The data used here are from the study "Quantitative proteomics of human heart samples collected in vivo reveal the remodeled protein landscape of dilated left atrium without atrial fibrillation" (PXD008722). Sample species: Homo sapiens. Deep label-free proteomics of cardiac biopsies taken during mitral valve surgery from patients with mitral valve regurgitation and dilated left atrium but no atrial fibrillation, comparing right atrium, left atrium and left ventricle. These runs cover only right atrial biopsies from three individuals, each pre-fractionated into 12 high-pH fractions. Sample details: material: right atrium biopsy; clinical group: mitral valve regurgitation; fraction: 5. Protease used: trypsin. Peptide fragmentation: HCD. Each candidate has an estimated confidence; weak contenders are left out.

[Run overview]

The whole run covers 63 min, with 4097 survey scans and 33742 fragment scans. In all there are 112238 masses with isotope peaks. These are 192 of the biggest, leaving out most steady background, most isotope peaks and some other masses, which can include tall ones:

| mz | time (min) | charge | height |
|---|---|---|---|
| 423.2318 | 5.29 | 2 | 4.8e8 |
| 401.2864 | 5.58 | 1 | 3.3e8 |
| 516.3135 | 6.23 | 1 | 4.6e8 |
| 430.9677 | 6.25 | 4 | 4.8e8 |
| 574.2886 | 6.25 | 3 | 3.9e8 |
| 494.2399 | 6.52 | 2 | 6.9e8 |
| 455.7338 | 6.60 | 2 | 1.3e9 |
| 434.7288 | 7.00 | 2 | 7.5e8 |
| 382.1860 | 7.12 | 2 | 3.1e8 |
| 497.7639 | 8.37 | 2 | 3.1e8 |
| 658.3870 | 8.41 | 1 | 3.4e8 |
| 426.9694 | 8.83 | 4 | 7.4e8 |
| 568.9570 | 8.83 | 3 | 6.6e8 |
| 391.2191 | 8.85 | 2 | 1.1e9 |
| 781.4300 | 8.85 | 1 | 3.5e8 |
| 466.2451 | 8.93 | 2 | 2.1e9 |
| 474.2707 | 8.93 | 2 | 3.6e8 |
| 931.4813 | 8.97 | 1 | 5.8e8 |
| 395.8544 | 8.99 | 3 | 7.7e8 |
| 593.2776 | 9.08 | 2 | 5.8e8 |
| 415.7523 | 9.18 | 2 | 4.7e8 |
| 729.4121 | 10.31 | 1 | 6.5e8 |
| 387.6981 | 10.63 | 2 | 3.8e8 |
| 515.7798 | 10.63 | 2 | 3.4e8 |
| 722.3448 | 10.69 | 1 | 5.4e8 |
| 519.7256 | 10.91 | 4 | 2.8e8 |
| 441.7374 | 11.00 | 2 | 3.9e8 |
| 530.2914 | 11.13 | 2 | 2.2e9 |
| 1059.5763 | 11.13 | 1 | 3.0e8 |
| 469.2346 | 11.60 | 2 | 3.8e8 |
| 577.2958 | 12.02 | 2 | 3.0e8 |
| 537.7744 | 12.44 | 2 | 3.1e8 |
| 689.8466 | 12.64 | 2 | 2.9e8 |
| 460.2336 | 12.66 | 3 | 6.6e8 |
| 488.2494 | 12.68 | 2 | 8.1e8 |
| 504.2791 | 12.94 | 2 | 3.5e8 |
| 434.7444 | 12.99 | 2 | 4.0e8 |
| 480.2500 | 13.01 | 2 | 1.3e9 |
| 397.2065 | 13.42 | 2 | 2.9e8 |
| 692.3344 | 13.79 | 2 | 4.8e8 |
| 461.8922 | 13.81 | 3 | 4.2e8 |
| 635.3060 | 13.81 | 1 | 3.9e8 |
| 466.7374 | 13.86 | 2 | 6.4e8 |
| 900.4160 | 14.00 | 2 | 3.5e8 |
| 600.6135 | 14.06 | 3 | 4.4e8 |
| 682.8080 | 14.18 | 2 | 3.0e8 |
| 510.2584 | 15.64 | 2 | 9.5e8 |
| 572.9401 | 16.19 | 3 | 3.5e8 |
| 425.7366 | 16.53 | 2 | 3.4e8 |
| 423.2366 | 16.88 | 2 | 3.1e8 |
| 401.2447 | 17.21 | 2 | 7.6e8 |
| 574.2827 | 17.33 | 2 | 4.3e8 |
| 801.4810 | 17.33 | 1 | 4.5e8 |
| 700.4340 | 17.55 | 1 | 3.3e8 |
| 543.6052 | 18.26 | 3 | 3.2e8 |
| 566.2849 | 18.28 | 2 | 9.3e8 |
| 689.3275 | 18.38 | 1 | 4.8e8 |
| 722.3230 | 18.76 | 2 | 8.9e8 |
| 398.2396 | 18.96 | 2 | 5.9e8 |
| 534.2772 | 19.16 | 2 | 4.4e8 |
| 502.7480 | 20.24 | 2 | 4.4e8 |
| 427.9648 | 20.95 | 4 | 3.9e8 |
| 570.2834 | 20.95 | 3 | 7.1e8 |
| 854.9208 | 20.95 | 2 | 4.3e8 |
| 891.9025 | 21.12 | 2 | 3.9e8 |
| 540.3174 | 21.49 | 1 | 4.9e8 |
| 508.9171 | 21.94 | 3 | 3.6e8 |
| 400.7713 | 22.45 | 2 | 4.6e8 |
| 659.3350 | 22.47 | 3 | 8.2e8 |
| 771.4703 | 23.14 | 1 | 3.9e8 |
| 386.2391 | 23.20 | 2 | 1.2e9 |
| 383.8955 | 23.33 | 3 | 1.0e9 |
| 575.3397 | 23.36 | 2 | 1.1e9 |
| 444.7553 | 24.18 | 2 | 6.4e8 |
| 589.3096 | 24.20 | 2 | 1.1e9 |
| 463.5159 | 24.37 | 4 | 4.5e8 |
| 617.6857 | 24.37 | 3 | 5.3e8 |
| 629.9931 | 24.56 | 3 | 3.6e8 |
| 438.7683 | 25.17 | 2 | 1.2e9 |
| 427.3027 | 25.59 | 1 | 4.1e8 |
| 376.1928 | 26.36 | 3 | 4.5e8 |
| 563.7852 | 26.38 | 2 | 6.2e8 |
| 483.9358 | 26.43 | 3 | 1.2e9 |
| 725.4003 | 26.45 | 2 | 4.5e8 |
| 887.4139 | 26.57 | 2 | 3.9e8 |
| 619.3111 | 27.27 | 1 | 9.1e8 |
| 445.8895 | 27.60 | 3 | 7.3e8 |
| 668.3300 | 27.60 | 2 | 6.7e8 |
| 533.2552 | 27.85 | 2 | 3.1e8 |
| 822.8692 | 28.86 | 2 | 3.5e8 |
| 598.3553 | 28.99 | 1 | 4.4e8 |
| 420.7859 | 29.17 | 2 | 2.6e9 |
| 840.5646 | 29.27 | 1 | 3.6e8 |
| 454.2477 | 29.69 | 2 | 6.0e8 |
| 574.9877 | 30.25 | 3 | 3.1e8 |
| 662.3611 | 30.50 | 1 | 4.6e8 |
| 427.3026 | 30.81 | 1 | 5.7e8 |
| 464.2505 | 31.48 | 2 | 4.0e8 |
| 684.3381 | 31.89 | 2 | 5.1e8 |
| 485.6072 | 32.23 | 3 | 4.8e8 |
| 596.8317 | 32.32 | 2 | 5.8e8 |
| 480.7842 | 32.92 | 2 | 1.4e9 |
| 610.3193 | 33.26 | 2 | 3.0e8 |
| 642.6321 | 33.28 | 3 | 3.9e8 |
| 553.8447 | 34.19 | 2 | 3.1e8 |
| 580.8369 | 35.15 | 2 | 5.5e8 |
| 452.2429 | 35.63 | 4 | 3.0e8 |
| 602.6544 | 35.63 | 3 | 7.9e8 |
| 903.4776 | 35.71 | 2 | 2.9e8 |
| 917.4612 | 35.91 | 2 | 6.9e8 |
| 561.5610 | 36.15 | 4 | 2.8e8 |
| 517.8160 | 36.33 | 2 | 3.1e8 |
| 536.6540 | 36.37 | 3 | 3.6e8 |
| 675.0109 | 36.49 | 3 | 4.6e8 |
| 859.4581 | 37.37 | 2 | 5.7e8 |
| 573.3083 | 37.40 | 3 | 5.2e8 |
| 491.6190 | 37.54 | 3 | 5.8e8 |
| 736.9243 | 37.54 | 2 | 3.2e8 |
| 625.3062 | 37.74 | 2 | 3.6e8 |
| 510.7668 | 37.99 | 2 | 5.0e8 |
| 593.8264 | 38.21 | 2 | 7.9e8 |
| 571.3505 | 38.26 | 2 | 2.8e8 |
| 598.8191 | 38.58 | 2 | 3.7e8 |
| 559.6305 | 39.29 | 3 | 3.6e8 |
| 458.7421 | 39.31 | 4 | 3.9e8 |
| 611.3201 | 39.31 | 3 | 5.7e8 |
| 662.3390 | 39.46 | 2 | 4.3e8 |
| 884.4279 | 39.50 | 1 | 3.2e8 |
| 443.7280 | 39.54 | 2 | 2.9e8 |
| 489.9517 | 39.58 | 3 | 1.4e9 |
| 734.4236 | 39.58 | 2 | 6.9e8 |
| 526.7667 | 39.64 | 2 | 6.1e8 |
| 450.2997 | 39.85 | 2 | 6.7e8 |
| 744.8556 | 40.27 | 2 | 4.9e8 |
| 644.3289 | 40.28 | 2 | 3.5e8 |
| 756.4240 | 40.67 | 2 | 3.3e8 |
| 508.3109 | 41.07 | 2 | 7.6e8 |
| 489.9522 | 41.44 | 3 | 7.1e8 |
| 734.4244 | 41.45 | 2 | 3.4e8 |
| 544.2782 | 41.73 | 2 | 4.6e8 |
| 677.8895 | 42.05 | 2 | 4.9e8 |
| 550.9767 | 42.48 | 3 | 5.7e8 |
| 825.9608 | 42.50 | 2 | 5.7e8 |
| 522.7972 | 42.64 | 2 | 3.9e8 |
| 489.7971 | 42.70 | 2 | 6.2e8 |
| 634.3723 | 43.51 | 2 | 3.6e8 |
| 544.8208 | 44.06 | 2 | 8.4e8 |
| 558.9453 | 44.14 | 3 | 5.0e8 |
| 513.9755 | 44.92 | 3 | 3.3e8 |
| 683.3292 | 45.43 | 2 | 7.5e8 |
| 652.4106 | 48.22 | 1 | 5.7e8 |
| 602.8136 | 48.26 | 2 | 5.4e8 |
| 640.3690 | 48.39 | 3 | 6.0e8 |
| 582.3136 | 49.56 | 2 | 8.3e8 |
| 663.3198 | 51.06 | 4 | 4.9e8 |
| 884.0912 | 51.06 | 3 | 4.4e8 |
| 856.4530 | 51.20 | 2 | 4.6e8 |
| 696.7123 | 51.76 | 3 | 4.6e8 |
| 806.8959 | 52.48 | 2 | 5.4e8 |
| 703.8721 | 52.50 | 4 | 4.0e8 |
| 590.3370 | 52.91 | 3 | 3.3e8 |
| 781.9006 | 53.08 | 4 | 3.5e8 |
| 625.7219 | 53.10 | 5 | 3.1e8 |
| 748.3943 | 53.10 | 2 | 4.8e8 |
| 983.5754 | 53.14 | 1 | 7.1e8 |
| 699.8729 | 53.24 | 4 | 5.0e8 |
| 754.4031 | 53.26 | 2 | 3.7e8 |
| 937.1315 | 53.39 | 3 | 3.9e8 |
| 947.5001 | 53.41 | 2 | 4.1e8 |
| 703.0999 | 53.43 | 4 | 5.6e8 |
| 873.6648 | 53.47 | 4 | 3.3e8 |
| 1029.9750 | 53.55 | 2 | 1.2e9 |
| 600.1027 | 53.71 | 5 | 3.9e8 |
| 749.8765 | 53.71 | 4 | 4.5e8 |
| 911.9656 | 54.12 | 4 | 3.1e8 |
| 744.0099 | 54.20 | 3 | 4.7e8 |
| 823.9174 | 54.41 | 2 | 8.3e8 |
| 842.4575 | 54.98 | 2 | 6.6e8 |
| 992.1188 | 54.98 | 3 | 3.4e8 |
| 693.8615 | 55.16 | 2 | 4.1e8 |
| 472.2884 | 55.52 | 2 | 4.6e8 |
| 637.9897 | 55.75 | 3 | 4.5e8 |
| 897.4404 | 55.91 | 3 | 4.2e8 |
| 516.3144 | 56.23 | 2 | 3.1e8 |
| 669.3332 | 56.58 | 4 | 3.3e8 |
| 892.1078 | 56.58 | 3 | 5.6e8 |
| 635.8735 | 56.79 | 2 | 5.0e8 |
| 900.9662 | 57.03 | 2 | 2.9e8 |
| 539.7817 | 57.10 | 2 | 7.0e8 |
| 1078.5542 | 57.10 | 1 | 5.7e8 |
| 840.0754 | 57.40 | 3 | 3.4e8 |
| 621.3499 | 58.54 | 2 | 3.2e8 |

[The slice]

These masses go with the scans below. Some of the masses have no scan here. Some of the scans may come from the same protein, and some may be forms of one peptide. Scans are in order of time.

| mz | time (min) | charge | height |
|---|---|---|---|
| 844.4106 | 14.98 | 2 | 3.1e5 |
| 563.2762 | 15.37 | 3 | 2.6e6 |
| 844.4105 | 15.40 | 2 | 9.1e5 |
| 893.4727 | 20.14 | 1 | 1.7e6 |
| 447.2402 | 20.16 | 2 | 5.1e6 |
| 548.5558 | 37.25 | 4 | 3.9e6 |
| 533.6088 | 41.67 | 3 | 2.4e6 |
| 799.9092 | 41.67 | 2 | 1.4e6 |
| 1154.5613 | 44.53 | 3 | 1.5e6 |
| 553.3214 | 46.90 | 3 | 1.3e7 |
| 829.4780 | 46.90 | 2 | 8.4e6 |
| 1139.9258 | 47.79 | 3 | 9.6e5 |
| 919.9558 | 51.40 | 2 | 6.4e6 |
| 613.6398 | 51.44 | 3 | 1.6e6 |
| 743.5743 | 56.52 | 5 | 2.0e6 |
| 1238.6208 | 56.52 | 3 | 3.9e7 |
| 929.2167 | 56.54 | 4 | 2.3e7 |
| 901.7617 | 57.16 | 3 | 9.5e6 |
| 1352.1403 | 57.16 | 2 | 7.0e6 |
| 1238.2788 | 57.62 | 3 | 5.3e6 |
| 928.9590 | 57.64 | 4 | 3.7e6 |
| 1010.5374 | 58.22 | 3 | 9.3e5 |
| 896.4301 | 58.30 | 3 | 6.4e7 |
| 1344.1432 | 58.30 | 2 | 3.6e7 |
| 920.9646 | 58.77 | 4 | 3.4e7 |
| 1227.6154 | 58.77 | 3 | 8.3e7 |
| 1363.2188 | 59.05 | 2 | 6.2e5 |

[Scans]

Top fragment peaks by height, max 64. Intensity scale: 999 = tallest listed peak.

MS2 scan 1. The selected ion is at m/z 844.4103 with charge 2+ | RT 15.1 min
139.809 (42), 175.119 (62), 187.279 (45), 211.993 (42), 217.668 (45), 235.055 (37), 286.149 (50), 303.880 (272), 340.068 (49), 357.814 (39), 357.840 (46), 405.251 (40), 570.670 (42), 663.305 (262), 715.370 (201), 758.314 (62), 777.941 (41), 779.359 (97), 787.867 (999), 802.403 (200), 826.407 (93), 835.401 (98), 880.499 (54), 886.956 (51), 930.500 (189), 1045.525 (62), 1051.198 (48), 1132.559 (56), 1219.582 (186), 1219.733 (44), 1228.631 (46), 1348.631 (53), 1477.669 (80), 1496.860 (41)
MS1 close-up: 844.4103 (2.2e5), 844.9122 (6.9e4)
Possible peptides: {"IPEESSDKSPETVNR": 0.99}
Marked peaks:
ion	m/z
y1	175.119
y6	715.370
b7	758.314
y14-NH3(2+)	779.359
y14(2+)	787.867
y7	802.403
precursor-H2O(2+)	835.401
y8	930.500
y9	1045.525
y10	1132.559
y11	1219.582
y12	1348.631
y13	1477.669

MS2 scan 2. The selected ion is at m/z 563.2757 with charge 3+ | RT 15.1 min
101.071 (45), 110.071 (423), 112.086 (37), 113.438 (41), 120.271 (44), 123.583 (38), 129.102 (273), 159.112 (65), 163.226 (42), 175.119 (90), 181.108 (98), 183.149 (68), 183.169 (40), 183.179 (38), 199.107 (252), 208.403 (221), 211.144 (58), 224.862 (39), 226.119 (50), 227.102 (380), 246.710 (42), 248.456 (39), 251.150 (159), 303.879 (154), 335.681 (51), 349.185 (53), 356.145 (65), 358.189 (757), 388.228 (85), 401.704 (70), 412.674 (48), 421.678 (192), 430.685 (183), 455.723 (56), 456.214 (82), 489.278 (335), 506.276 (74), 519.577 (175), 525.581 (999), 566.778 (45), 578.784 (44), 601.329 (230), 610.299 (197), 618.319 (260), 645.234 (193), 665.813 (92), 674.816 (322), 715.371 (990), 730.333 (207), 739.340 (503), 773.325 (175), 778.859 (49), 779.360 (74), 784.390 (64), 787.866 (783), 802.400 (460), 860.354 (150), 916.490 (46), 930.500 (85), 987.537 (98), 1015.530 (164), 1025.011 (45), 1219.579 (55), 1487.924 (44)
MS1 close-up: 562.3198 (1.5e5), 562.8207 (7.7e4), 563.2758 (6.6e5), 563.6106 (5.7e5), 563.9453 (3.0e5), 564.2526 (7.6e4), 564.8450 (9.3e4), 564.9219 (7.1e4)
The same neutral mass as scan 1, at another charge and at about the same time. Shared peaks include that scan's y1, y6, y7, y8, y11 and y14(2+).
Possible peptides: {"IPEESSDKSPETVNR": 0.99}
Marked peaks:
ion	m/z
R-NH3 immonium	112.086
y1	175.119
a2	183.149
int(PE-CO)	199.107
b2	211.144
int(PE)	227.102
y6-H2O(2+)	349.185
int(PEE)	356.145
y6(2+)	358.189
y3	388.228
y7(2+)	401.704
y4	489.278
y14(3+)	525.581
y10(2+)	566.778
y11(2+)	610.299
y5	618.319
int(PEESSD)	645.234
y12-H2O(2+)	665.813
y12(2+)	674.816
y6	715.371
y13-H2O(2+)	730.333
y13(2+)	739.340
y14-H2O(2+)	778.859
y14-NH3(2+)	779.360
y7-H2O	784.390
y14(2+)	787.866
y7	802.400
y8	930.500
y11	1219.579

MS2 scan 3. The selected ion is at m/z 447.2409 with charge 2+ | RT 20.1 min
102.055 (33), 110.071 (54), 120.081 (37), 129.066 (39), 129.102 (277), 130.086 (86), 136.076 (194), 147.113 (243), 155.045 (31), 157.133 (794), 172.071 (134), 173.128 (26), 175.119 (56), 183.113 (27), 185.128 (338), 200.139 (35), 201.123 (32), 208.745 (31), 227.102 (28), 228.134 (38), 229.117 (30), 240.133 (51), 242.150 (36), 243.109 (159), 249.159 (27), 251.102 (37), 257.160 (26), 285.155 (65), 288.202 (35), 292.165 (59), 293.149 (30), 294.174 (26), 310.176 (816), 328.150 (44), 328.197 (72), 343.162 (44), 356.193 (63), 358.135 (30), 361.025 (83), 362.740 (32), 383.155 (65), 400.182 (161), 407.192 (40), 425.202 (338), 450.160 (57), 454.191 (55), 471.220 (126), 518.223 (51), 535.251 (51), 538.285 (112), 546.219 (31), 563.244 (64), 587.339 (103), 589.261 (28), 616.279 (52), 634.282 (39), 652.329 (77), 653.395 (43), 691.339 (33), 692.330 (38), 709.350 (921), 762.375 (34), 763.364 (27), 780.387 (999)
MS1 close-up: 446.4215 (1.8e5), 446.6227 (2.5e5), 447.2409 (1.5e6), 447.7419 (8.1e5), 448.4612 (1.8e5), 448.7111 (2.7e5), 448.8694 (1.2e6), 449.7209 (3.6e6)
Possible peptides: {"LAGNIDYK": 0.99}
Marked peaks:
ion	m/z
int(AG)	129.066
y1-H2O	129.102
y1-NH3	130.086
Y immonium	136.076
y1	147.113
a2	157.133
int(GN)	172.071
b2	185.128
int(NI-CO)	200.139
int(ID-CO)	201.123
int(NI)	228.134
int(ID)	229.117
b3	242.150
int(AGN)	243.109
int(GNI)	285.155
y2-H2O	292.165
y2-NH3	293.149
y2	310.176
a4	328.197
int(NID)	343.162
b4	356.193
int(GNID)	400.182
y3-H2O	407.192
y3	425.202
y4	538.285
y5	652.329
y6-H2O	691.339
y6-NH3	692.330
y6	709.350
y7-H2O	762.375
y7-NH3	763.364
y7	780.387

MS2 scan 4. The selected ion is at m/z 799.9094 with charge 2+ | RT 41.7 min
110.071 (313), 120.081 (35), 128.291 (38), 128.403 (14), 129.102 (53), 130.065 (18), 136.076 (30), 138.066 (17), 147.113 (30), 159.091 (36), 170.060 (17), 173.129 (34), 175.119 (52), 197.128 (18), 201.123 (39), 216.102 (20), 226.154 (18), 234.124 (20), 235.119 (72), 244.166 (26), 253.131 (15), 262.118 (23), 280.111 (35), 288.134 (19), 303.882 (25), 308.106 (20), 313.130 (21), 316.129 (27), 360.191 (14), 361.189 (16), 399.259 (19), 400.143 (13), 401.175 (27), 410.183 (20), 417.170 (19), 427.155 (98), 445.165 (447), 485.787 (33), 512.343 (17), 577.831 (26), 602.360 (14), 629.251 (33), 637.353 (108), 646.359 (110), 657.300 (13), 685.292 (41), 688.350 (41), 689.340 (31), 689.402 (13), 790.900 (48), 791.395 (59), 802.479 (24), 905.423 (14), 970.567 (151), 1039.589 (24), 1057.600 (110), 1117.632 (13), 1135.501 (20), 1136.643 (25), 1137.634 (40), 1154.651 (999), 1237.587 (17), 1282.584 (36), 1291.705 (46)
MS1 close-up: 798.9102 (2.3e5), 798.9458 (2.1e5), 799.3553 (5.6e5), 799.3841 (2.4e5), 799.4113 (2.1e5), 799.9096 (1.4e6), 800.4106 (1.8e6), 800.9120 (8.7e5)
Possible peptides: {"C[Carbamidomethyl]FHPSPALSSLINR": 0.99}
Marked peaks:
ion	m/z
H immonium	110.071
F immonium	120.081
int(LS-CO)	173.129
y1	175.119
int(LS)	201.123
int(HP)	235.119
a2	280.111
b2	308.106
a3	417.170
b3-H2O	427.155
b3	445.165
y9(2+)	485.787
y11(2+)	577.831
y5	602.360
b5	629.251
y12-H2O(2+)	637.353
y12(2+)	646.359
precursor-H2O(2+)	790.900
precursor-NH3(2+)	791.395
y7	802.479
y9	970.567
y10-H2O	1039.589
y10	1057.600
y11-H2O	1136.643
y11-NH3	1137.634
y11	1154.651
y12	1291.705

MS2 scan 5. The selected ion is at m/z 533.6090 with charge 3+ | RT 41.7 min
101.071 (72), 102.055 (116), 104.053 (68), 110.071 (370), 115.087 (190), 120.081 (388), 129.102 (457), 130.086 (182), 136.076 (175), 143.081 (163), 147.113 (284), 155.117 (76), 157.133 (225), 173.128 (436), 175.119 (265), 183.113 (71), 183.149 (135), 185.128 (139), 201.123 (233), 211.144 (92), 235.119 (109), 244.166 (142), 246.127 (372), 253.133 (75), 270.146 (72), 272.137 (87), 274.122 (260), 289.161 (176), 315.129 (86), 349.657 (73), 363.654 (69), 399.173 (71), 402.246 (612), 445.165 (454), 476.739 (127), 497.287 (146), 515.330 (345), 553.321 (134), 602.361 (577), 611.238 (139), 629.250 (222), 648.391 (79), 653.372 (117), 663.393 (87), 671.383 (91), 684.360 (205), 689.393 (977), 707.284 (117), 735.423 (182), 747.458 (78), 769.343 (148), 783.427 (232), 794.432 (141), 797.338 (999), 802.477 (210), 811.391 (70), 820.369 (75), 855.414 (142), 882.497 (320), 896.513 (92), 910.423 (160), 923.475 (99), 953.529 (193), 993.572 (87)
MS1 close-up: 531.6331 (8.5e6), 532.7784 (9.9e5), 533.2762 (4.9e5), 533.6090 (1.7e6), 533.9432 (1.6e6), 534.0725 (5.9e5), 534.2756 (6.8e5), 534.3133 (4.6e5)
The same neutral mass as scan 4, at another charge and at about the same time. The peaks in common include scan 4's b3, b5, y1, y5 and y7.
Possible peptides: {"C[Carbamidomethyl]FHPSPALSSLINR": 0.99}
Marked peaks:
ion	m/z
H immonium	110.071
F immonium	120.081
int(LS-CO)	173.128
y1	175.119
int(LS-H2O)	183.113
int(LS)	201.123
int(HP)	235.119
y2-NH3	272.137
y2	289.161
b5(2+)	315.129
b6(2+)	363.654
b7(2+)	399.173
y3	402.246
b3	445.165
y4	515.330
y5	602.361
b5-H2O	611.238
b5	629.250
y6-H2O	671.383
y6	689.393
a7	769.343
b7	797.338
y7	802.477
b8	910.423
Likely also present: IAFSSTSLLK/2 at m/z 533.81, with y1 147.113, b2 185.128, y6 648.391, y7 735.423, y8 882.497, y9 953.529

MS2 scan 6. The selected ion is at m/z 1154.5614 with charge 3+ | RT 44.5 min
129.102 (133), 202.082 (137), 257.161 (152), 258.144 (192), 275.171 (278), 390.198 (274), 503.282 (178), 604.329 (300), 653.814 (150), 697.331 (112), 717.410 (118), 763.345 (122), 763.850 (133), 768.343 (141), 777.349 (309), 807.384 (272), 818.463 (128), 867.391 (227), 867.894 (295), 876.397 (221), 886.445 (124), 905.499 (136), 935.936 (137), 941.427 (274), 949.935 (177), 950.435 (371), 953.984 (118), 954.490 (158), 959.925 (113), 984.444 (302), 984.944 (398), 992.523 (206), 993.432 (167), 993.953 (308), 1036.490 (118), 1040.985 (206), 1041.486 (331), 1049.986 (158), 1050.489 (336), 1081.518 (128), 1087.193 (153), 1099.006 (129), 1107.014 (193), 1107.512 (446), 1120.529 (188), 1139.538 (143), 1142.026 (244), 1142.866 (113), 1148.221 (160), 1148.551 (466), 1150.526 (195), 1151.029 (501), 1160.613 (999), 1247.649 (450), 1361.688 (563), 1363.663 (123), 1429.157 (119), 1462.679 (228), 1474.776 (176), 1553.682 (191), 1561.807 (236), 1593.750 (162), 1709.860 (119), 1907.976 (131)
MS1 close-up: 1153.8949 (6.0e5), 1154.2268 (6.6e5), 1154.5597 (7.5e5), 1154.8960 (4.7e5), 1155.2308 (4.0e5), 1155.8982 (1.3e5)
Possible peptides: {"SNPSHQRPFSPASC[Carbamidomethyl]PTFSLNSPASSTLTLDQK isolated at M+2": 0.99}
Marked peaks:
ion	m/z
y1-H2O	129.102
b2	202.082
y2-H2O	257.161
y2-NH3	258.144
y2	275.171
y3	390.198
y4	503.282
y5	604.329
b12(2+)	653.814
b13(2+)	697.331
y6	717.410
b14-H2O(2+)	768.343
b14(2+)	777.349
b7	807.384
y7	818.463
b16-H2O(2+)	867.391
b16-NH3(2+)	867.894
b16(2+)	876.397
y8	905.499
b17-NH3(2+)	941.427
b17(2+)	949.935
b17(2+)+i	950.435
y18(2+)	953.984
y18(2+)+i	954.490
b18-H2O(2+)	984.444
b18-NH3(2+)	984.944
y9	992.523
b19-H2O(2+)	1040.985
b19-NH3(2+)	1041.486
b19(2+)	1049.986
b19(2+)+i	1050.489
b20(2+)	1107.014
b20(2+)+i	1107.512
b10-H2O	1120.529
b21-NH3(2+)	1142.026
precursor-NH3(3+)	1148.221
precursor-NH3(3+)+i	1148.551
b21(2+)	1150.526
b21(2+)+i	1151.029
y11	1160.613
y12	1247.649
y13	1361.688
y14	1474.776
b14	1553.682
y15	1561.807

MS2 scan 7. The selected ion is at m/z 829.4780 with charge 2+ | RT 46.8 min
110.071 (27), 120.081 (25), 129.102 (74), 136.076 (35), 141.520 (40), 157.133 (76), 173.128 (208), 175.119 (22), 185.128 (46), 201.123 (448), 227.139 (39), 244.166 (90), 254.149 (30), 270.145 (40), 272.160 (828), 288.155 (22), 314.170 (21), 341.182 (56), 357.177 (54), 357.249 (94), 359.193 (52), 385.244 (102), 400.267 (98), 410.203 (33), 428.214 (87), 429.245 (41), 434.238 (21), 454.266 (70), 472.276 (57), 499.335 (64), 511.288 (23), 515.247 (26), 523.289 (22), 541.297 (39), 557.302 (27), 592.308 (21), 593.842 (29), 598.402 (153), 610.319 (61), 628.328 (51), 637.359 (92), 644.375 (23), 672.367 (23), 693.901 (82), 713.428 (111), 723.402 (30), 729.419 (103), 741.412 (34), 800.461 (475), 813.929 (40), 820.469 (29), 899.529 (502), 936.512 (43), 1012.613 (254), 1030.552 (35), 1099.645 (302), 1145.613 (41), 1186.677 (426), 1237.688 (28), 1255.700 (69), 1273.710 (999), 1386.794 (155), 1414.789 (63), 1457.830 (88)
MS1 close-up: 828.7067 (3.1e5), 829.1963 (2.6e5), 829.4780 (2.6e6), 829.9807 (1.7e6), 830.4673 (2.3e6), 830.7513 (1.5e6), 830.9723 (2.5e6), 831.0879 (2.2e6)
Possible peptides: {"SLAISSSLVSDVVRPK": 0.99}
Marked peaks:
ion	m/z
y1-H2O	129.102
int(LA-CO)	157.133
a2	173.128
int(LA)	185.128
b2	201.123
y2-NH3	227.139
y2	244.166
b3-H2O	254.149
int(ISS-H2O)	270.145
b3	272.160
int(ISS)	288.155
int(DVV)	314.170
a4	357.249
int(AISS)	359.193
b4	385.244
y3	400.267
b5-H2O	454.266
b5	472.276
y4	499.335
b6-H2O	541.297
y11(2+)	593.842
y5	598.402
b7-H2O	628.328
y12(2+)	637.359
y13(2+)	693.901
y6	713.428
y14(2+)	729.419
b8-H2O	741.412
y7	800.461
precursor-H2O(2+)	820.469
y8	899.529
y9	1012.613
y10	1099.645
y11	1186.677
y12-H2O	1255.700
y12	1273.710
y13	1386.794
b14	1414.789
y14	1457.830

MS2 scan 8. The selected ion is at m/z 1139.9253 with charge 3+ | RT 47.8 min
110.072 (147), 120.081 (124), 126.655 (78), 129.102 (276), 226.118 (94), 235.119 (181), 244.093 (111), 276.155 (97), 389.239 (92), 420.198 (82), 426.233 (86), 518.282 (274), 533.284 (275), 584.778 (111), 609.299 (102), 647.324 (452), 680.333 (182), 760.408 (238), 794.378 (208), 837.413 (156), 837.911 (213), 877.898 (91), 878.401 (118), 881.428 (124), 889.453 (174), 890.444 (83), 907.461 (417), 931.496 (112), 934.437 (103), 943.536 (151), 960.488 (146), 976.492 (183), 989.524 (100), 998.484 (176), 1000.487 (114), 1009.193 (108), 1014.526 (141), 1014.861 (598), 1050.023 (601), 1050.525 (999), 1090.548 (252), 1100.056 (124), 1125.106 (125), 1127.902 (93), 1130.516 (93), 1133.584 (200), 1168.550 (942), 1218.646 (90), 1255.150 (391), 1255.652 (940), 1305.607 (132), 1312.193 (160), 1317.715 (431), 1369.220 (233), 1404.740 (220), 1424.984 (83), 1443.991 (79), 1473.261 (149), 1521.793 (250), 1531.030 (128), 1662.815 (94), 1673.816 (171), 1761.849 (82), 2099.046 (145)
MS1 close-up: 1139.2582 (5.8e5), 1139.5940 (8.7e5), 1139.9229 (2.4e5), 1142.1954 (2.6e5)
Possible peptides: {"SSSLPHANLPTLVPQLSPSALHPHC[Carbamidomethyl]GSGTLPSR isolated at M+2": 0.45, "SSSLPHANLPTLVPQ[Deamidated]LSPSALHPHC[Carbamidomethyl]GSGTLPSR isolated at M+1": 0.40}
A deamidated peptide is hard to tell from a heavier isotope of the unmodified one.
Marked peaks for the first candidate:
ion	m/z
H immonium	110.072
b3-H2O	244.093
int(PHAN)	420.198
int(NLPT)	426.233
int(PHANL)	533.284
y11(2+)	584.778
b6	609.299
b7	680.333
b8	794.378
y16(2+)	837.413
y16(2+)+i	837.911
b9-H2O	889.453
b9	907.461
y9	934.437
y20(2+)	1050.023
y20(2+)+i	1050.525
y21-H2O(2+)	1090.548
precursor-NH3(3+)	1133.584
y11	1168.550
b12	1218.646
y24(2+)	1255.150
y24(2+)+i	1255.652
y12	1305.607
b13	1317.715
y16	1673.816
y20	2099.046

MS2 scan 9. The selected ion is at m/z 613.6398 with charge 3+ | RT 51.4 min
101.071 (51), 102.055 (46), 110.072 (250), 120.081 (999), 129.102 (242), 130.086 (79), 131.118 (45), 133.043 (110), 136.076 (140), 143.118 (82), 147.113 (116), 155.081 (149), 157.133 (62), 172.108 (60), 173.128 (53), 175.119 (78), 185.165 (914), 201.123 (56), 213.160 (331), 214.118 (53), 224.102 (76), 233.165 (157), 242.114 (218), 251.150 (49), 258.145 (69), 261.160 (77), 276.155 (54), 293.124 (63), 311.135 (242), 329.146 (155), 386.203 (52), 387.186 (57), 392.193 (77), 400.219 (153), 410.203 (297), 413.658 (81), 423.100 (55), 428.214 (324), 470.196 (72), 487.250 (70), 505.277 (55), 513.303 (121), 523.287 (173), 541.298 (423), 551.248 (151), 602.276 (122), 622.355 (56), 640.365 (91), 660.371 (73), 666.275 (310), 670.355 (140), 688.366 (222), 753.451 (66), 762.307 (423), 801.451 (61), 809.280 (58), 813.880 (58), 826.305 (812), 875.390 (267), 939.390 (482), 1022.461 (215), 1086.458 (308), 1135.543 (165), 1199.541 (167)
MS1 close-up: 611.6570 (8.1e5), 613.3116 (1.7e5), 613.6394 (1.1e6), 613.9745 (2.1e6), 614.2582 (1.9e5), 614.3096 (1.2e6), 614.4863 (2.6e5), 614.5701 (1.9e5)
Possible peptides: {"VLPGSSVLFLC[Carbamidomethyl]DM[Oxidation]QEK": 0.99}
Marked peaks:
ion	m/z
Q immonium	101.071
E immonium	102.055
F immonium	120.081
y1-H2O	129.102
y1-NH3	130.086
C(cam) immonium	133.043
y1	147.113
int(PG)	155.081
a2	185.165
b2	213.160
int(PGS-H2O)	224.102
int(LF-CO)	233.165
int(PGS)	242.114
y2-H2O	258.145
int(LF)	261.160
y2	276.155
int(PGSS)	329.146
y3-H2O	386.203
y3-NH3	387.186
y6(2+)	413.658
int(C[Carbamidomethyl]DM[Oxidation])	423.100
int(PGSSV)	428.214
y7(2+)	470.196
y4-CH4SO	487.250
a6	513.303
b6-H2O	523.287
b6	541.298
y4	551.248
y5-CH4SO	602.276
b7-H2O	622.355
b7	640.365
y5	666.275
b8	753.451
y6-CH4SO	762.307
y6-NH3	809.280
y14(2+)	813.880
y6	826.305
y7-CH4SO	875.390
y7	939.390
y8-CH4SO	1022.461
y8	1086.458
y9-CH4SO	1135.543
y9	1199.541

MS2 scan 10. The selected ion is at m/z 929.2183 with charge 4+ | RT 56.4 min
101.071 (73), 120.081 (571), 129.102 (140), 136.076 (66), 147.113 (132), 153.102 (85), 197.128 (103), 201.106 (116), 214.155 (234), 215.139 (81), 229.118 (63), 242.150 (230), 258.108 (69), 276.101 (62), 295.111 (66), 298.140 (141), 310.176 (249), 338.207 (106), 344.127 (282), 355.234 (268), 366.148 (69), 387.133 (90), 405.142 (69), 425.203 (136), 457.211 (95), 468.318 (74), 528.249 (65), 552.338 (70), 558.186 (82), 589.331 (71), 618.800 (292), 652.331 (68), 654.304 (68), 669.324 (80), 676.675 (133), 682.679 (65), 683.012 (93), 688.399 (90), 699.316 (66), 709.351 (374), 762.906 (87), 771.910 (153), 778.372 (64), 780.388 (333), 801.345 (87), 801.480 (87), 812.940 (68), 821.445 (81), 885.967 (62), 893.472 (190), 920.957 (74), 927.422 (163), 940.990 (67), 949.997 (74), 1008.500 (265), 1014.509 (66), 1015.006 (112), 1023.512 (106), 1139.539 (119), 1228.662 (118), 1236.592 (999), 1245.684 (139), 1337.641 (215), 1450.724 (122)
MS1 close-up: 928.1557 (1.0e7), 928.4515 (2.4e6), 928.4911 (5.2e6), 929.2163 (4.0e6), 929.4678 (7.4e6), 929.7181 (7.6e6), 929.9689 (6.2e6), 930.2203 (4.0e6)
Against scan 3, this peptide measures about 2820.38 Da heavier. Recurring here: scan 3's y1, y2, y3, y5, y6 and y7.
Possible peptides: {"QLLLTQADKFSPAEVEQM[Oxidation]FALTPMDLAGNIDYK": 0.99}
Marked peaks:
ion	m/z
a1	101.071
F immonium	120.081
y1-H2O	129.102
Y immonium	136.076
y1	147.113
int(LT-H2O)	197.128
a2	214.155
int(LT)	215.139
int(EV)	229.118
b2	242.150
int(EQ)	258.108
int(QM[Oxidation])	276.101
int(M[Oxidation]F)	295.111
int(PAE)	298.140
y2	310.176
b3-NH3	338.207
int(PMD)	344.127
b3	355.234
int(M[Oxidation]FA)	366.148
int(EQM[Oxidation]-H2O)	387.133
int(EQM[Oxidation])	405.142
y3	425.203
int(PMDL)	457.211
b4	468.318
int(PMDLA)	528.249
b5-NH3	552.338
y11(2+)	618.800
y5	652.331
y12(2+)	669.324
y6	709.351
b14-H2O(2+)	762.906
b14(2+)	771.910
y7	780.388
b15-NH3(2+)	812.940
b15(2+)	821.445
b16(2+)	885.967
y8	893.472
b17-H2O(2+)	940.990
b17(2+)	949.997
y9	1008.500
b18-H2O(2+)	1014.509
b18-NH3(2+)	1015.006
b18(2+)	1023.512
y10	1139.539
b11-NH3	1228.662
y11	1236.592
b11	1245.684
y12	1337.641
y13	1450.724

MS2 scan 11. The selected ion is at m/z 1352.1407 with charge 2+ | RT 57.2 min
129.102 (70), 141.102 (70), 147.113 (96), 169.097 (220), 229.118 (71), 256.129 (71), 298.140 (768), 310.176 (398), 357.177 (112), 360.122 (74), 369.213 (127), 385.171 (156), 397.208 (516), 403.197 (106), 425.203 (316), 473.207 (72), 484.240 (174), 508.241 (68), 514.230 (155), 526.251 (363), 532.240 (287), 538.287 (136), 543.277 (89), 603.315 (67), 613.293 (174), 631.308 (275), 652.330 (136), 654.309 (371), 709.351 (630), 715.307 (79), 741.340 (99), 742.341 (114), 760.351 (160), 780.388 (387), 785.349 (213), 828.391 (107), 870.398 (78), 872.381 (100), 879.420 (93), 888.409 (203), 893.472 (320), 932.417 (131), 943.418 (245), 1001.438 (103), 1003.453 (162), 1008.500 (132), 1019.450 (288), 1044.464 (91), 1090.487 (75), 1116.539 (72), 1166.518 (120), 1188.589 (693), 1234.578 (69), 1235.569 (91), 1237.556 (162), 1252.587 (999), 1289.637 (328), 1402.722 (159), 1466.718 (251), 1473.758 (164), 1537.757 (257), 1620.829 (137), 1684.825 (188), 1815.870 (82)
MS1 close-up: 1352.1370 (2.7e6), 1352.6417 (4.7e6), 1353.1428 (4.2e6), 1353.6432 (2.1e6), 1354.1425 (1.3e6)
Relative to scan 10, this peptide measures about 1010.58 Da lighter. Recurring here: that scan's y1, y2, y3, y5, y6, y7, y8 and y9.
Possible peptides: {"FSPAEVEQMFALTPM[Oxidation]DLAGNIDYK": 0.99}
Marked peaks:
ion	m/z
y1-H2O	129.102
int(PA-CO)	141.102
y1	147.113
int(PA)	169.097
int(EV)	229.118
int(SPA)	256.129
int(PAE)	298.140
y2	310.176
int(VEQ)	357.177
int(PM[Oxidation]D)	360.122
int(SPAE)	385.171
int(PAEV)	397.208
b4	403.197
y3	425.203
int(PM[Oxidation]DL)	473.207
b5-H2O	514.230
int(PAEVE)	526.251
b5	532.240
y4	538.287
a6	603.315
b6-H2O	613.293
b6	631.308
y5	652.330
int(PAEVEQ)	654.309
y6	709.351
b7-H2O	742.341
b7	760.351
y7	780.388
b8-H2O	870.398
b8	888.409
y8	893.472
b9-H2O	1001.438
y9	1008.500
b9	1019.450
b10	1166.518
y11-CH4SO	1188.589
y11-H2O	1234.578
y11-NH3	1235.569
b11	1237.556
y11	1252.587
y12-CH4SO	1289.637
y13-CH4SO	1402.722
y13	1466.718
y14-CH4SO	1473.758
y14	1537.757
y15-CH4SO	1620.829
y15	1684.825
y16	1815.870

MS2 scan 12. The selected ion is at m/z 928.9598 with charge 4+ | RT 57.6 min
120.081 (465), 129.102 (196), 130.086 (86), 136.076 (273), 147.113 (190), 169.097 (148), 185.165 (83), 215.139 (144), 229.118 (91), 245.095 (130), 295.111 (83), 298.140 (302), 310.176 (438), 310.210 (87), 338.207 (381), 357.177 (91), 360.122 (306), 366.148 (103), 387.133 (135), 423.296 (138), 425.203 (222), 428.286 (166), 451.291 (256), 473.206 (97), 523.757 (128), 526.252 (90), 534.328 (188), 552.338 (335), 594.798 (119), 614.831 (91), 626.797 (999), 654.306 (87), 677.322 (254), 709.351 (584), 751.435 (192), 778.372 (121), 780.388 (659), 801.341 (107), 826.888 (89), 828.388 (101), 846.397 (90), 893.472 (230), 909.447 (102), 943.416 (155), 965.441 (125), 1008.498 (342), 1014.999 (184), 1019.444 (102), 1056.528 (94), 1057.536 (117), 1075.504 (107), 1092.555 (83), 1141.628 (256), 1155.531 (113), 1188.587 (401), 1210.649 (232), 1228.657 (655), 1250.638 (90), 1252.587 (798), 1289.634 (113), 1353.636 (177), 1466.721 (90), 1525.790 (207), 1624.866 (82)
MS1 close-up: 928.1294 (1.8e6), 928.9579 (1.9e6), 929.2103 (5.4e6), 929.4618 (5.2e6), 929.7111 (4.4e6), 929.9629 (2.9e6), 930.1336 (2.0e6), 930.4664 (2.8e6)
Against scan 10, the neutral mass is about 1.03 Da lighter. The peaks in common include scan 10's y1, y2, y3, y6, y7, y8 and y9.
Possible peptides: {"[Gln->pyro-Glu]-QLLLTQADKFSPAEVEQM[Oxidation]FALTPM[Oxidation]DLAGNIDYK": 0.99}
Marked peaks:
ion	m/z
F immonium	120.081
y1-H2O	129.102
y1-NH3	130.086
Y immonium	136.076
y1	147.113
int(PA)	169.097
int(LT)	215.139
int(EV)	229.118
int(PM[Oxidation])	245.095
int(M[Oxidation]F)	295.111
int(PAE)	298.140
y2	310.176
a3	310.210
b3	338.207
int(VEQ)	357.177
int(PM[Oxidation]D)	360.122
int(M[Oxidation]FA)	366.148
a4	423.296
y3	425.203
b4	451.291
int(PM[Oxidation]DL)	473.206
int(PAEVE)	526.252
b5-H2O	534.328
b5	552.338
y11-CH4SO(2+)	594.798
b11(2+)	614.831
y11(2+)	626.797
int(PAEVEQ)	654.306
y12(2+)	677.322
y6	709.351
b7	751.435
y7	780.388
y8	893.472
y9	1008.498
b18(2+)	1014.999
b10	1141.628
y10	1155.531
y11-CH4SO	1188.587
b11-H2O	1210.649
b11	1228.657
y11	1252.587
y12-CH4SO	1289.634
y12	1353.636
y13	1466.721
b14	1525.790
b15	1624.866

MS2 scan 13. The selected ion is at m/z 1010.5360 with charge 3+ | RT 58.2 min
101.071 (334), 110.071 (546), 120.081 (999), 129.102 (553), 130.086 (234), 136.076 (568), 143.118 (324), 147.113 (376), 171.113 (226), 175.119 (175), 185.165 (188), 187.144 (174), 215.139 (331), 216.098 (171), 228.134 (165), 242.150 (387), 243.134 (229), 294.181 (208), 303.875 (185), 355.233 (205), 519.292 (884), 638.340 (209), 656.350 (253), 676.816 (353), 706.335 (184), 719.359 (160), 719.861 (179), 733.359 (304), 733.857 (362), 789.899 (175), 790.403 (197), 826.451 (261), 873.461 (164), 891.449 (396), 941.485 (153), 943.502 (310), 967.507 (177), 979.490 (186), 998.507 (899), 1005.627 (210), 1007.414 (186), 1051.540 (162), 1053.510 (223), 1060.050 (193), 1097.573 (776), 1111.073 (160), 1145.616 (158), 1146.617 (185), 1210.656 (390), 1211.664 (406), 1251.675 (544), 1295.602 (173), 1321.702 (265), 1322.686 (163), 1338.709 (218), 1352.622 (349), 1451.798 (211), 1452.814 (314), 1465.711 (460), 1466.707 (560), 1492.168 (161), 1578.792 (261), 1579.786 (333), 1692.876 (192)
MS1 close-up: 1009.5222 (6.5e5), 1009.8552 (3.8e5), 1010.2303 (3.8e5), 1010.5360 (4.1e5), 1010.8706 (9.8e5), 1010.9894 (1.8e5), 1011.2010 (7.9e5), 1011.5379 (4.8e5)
Possible peptides: {"MRQSGAFLSTSEGLILQLVGDAVHPQFK": 0.99}
Marked peaks:
ion	m/z
Q immonium	101.071
H immonium	110.071
F immonium	120.081
y1-H2O	129.102
y1-NH3	130.086
int(GL-CO)	143.118
y1	147.113
int(GL)	171.113
int(QS)	216.098
int(LQ)	242.150
y2	294.181
int(ILQ)	355.233
y4	519.292
y5	656.350
b13(2+)	676.816
b14(2+)	733.359
b14(2+)+i	733.857
b15(2+)	789.899
b15(2+)+i	790.403
y7	826.451
b8	891.449
y8	941.485
y9	998.507
y10	1097.573
y11	1210.656
y11+i	1211.664
b12	1295.602
y12	1338.709
b13	1352.622
y13	1451.798
y13+i	1452.814
b14	1465.711
b14+i	1466.707
b15	1578.792
b15+i	1579.786

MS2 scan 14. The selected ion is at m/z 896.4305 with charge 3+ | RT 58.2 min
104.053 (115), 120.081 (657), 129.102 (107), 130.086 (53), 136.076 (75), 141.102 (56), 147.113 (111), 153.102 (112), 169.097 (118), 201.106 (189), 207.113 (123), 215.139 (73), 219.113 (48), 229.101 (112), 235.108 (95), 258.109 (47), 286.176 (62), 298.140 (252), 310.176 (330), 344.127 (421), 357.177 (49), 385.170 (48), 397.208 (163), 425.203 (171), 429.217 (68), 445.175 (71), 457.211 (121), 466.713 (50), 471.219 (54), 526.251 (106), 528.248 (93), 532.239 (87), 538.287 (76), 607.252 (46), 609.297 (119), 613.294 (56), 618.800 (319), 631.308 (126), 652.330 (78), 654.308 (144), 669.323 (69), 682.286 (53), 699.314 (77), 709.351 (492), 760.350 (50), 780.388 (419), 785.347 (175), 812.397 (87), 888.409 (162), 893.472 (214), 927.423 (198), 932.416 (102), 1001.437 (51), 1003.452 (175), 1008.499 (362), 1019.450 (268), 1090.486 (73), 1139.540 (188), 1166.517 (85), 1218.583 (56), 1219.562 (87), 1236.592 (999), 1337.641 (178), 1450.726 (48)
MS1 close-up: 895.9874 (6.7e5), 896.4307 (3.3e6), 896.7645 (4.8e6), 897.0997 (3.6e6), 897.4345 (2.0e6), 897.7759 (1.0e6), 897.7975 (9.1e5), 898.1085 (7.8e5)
Against scan 11, this peptide measures about 16.00 Da lighter. Shared peaks include scan 11's y2, y3, y4, y5, y6, y7, y8 and y9. Moved by the same mass: scan 11's y11 to 1236.592, y13 to 1450.726.
Possible peptides: {"FSPAEVEQMFALTPMDLAGNIDYK": 0.99}
Marked peaks:
ion	m/z
M immonium	104.053
F immonium	120.081
y1-H2O	129.102
y1-NH3	130.086
Y immonium	136.076
int(PA-CO)	141.102
y1	147.113
int(PA)	169.097
int(PM-CO)	201.106
a2	207.113
int(LT)	215.139
int(FA)	219.113
int(PM)	229.101
b2	235.108
int(EQ)	258.109
int(ALT)	286.176
int(PAE)	298.140
y2	310.176
int(PMD)	344.127
int(VEQ)	357.177
int(SPAE)	385.170
int(PAEV)	397.208
y3	425.203
int(TPMD)	445.175
int(PMDL)	457.211
int(PAEVE)	526.251
int(PMDLA)	528.248
b5	532.239
y4	538.287
b6-H2O	613.294
y11(2+)	618.800
b6	631.308
y5	652.330
int(PAEVEQ)	654.308
y12(2+)	669.323
y6	709.351
b7	760.350
y7	780.388
b8	888.409
y8	893.472
b9-H2O	1001.437
y9	1008.499
b9	1019.450
y10	1139.540
b10	1166.517
y11-H2O	1218.583
y11	1236.592
y12	1337.641
y13	1450.726

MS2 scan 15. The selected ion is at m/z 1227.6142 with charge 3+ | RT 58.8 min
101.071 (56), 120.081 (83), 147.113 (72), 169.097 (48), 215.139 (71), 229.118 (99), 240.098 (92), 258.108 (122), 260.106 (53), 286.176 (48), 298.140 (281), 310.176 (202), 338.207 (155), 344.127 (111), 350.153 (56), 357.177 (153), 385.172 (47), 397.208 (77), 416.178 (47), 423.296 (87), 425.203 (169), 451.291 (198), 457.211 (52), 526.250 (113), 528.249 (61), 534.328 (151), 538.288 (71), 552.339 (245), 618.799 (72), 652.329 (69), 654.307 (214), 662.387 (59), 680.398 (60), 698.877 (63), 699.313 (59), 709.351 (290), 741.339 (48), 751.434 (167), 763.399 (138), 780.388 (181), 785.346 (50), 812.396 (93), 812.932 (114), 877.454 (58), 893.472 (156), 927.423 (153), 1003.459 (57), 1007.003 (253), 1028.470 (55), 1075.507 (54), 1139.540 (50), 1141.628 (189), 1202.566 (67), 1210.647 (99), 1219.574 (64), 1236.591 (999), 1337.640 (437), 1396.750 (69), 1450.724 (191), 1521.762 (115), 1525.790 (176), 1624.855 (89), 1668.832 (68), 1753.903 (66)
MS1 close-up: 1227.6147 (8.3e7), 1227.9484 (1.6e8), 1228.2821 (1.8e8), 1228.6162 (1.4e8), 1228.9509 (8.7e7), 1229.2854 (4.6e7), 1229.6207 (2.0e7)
Against scan 12, the neutral mass is about 31.99 Da lighter. Recurring here: that scan's b14, b15, y1, y2, y3, y6, y7 and y8.
Possible peptides: {"[Gln->pyro-Glu]-QLLLTQADKFSPAEVEQMFALTPMDLAGNIDYK": 0.99}
Marked peaks:
ion	m/z
Q immonium	101.071
F immonium	120.081
y1	147.113
int(PA)	169.097
int(LT)	215.139
int(EV)	229.118
int(EQ-H2O)	240.098
int(EQ)	258.108
int(QM)	260.106
int(ALT)	286.176
int(PAE)	298.140
y2	310.176
b3	338.207
int(PMD)	344.127
int(MFA)	350.153
int(VEQ)	357.177
int(SPAE)	385.172
int(PAEV)	397.208
int(TQAD)	416.178
a4	423.296
y3	425.203
b4	451.291
int(PMDL)	457.211
int(PAEVE)	526.250
int(PMDLA)	528.249
b5-H2O	534.328
y4	538.288
b5	552.339
y11(2+)	618.799
y5	652.329
int(PAEVEQ)	654.307
b6-H2O	662.387
b6	680.398
b13(2+)	698.877
y6	709.351
b7	751.434
b14(2+)	763.399
y7	780.388
b15(2+)	812.932
b16(2+)	877.454
y8	893.472
b18(2+)	1007.003
y10	1139.540
b10	1141.628
b11-H2O	1210.647
y11-NH3	1219.574
y11	1236.591
y12	1337.640
b13	1396.750
y13	1450.724
y14	1521.762
b14	1525.790
b15	1624.855
y15	1668.832
b16	1753.903

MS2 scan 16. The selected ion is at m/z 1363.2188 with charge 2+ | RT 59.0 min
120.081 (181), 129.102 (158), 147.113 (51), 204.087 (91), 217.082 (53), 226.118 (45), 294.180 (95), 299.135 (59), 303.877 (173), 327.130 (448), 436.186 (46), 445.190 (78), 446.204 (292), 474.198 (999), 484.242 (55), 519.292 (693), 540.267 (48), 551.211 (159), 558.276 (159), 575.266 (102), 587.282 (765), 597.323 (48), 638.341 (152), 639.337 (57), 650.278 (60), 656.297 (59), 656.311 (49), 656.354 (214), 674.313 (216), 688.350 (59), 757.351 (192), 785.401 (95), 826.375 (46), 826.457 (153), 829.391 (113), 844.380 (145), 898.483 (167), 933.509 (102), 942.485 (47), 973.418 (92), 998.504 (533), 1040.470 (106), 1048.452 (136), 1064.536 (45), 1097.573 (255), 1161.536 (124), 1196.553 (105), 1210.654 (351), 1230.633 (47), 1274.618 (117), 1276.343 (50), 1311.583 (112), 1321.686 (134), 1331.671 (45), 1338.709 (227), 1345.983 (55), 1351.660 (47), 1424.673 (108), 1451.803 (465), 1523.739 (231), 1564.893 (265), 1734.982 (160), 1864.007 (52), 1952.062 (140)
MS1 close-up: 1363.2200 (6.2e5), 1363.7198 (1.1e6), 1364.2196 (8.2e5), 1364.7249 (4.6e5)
Compared with scan 13, this peptide measures about 304.16 Da lighter. Recurring here: that scan's y4, y5, y7, y9, y10, y11, y12 and y13. Moved by the same mass: scan 13's b8 to 587.282 (b6 here), b13 to 1048.452 (b11 here), b14 to 1161.536 (b12 here), b15 to 1274.618 (b13 here).
Possible peptides: {"[Gln->pyro-Glu]-QSGAFLSTSEGLILQLVGDAVHPQFK": 0.99}
Marked peaks:
ion	m/z
F immonium	120.081
y1-H2O	129.102
y1	147.113
int(SE)	217.082
int(PQ)	226.118
y2	294.180
a4	299.135
b4	327.130
a5	446.204
b5	474.198
y4	519.292
b6	587.282
b7-H2O	656.297
y5	656.354
b7	674.313
b8-H2O	757.351
y7	826.457
b9-H2O	844.380
b10-H2O	973.418
y9	998.504
b11	1048.452
y10	1097.573
b12	1161.536
y11	1210.654
b13	1274.618
y12-NH3	1321.686
y12	1338.709
y13	1451.803
y14	1564.893
y16	1734.982
y17	1864.007

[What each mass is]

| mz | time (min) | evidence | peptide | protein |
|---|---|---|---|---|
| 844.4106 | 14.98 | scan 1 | IPEESSDKSPETVNR | MLIP |
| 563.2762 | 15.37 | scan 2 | IPEESSDKSPETVNR | MLIP |
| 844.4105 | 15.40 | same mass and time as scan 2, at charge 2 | IPEESSDKSPETVNR | MLIP |
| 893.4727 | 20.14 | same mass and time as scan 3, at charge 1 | LAGNIDYK | MYL7 |
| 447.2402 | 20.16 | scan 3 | LAGNIDYK | MYL7 |
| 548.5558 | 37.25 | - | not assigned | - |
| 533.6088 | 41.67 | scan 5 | C[Carbamidomethyl]FHPSPALSSLINR | MLIP |
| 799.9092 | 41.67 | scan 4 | C[Carbamidomethyl]FHPSPALSSLINR | MLIP |
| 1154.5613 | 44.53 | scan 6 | SNPSHQRPFSPASC[Carbamidomethyl]PTFSLNSPASSTLTLDQK isolated at M+2 | MLIP |
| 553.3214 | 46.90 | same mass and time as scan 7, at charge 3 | SLAISSSLVSDVVRPK | MLIP |
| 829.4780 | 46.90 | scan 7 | SLAISSSLVSDVVRPK | MLIP |
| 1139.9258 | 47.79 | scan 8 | SSSLPHANLPTLVPQLSPSALHPHC[Carbamidomethyl]GSGTLPSR isolated at M+2 (uncertain) | MLIP |
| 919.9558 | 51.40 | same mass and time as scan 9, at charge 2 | VLPGSSVLFLC[Carbamidomethyl]DM[Oxidation]QEK | ISOC2 |
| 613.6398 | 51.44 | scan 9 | VLPGSSVLFLC[Carbamidomethyl]DM[Oxidation]QEK | ISOC2 |
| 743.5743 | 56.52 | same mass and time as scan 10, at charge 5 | QLLLTQADKFSPAEVEQM[Oxidation]FALTPMDLAGNIDYK | MYL7 |
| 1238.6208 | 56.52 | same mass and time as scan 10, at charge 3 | QLLLTQADKFSPAEVEQM[Oxidation]FALTPMDLAGNIDYK | MYL7 |
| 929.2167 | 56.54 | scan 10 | QLLLTQADKFSPAEVEQM[Oxidation]FALTPMDLAGNIDYK | MYL7 |
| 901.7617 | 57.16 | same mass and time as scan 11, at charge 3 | FSPAEVEQMFALTPM[Oxidation]DLAGNIDYK | MYL7 |
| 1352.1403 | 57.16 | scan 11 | FSPAEVEQMFALTPM[Oxidation]DLAGNIDYK | MYL7 |
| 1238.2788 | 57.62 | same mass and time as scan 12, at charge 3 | [Gln->pyro-Glu]-QLLLTQADKFSPAEVEQM[Oxidation]FALTPM[Oxidation]DLAGNIDYK | MYL7 |
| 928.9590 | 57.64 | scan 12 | [Gln->pyro-Glu]-QLLLTQADKFSPAEVEQM[Oxidation]FALTPM[Oxidation]DLAGNIDYK | MYL7 |
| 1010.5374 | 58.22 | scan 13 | MRQSGAFLSTSEGLILQLVGDAVHPQFK | ISOC2 |
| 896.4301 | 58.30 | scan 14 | FSPAEVEQMFALTPMDLAGNIDYK | MYL7 |
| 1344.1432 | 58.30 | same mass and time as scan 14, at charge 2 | FSPAEVEQMFALTPMDLAGNIDYK | MYL7 |
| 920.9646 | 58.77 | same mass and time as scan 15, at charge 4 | [Gln->pyro-Glu]-QLLLTQADKFSPAEVEQMFALTPMDLAGNIDYK | MYL7 |
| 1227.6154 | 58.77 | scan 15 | [Gln->pyro-Glu]-QLLLTQADKFSPAEVEQMFALTPMDLAGNIDYK | MYL7 |
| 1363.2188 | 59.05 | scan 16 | [Gln->pyro-Glu]-QSGAFLSTSEGLILQLVGDAVHPQFK | ISOC2 |

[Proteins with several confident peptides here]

- Scans 1, 2, 4, 5, 6, 7 and 8: 5 peptides of Muscular LMNA-interacting protein (MLIP, Q5VWP3). These scans cover residues 70-84, 174-189, 423-454, 610-623 and 659-691 of its 993 residues.
- Scans 3, 10, 11, 12, 14 and 15: 3 peptides of Myosin regulatory light chain 2, atrial isoform (MYL7, Q01449). These scans cover residues 129-161 of its 175 residues.
- Scans 9, 13 and 16: 3 peptides of Isochorismatase domain-containing protein 2 (ISOC2, Q96AB3). These scans cover residues 11-26 and 151-178 of its 205 residues.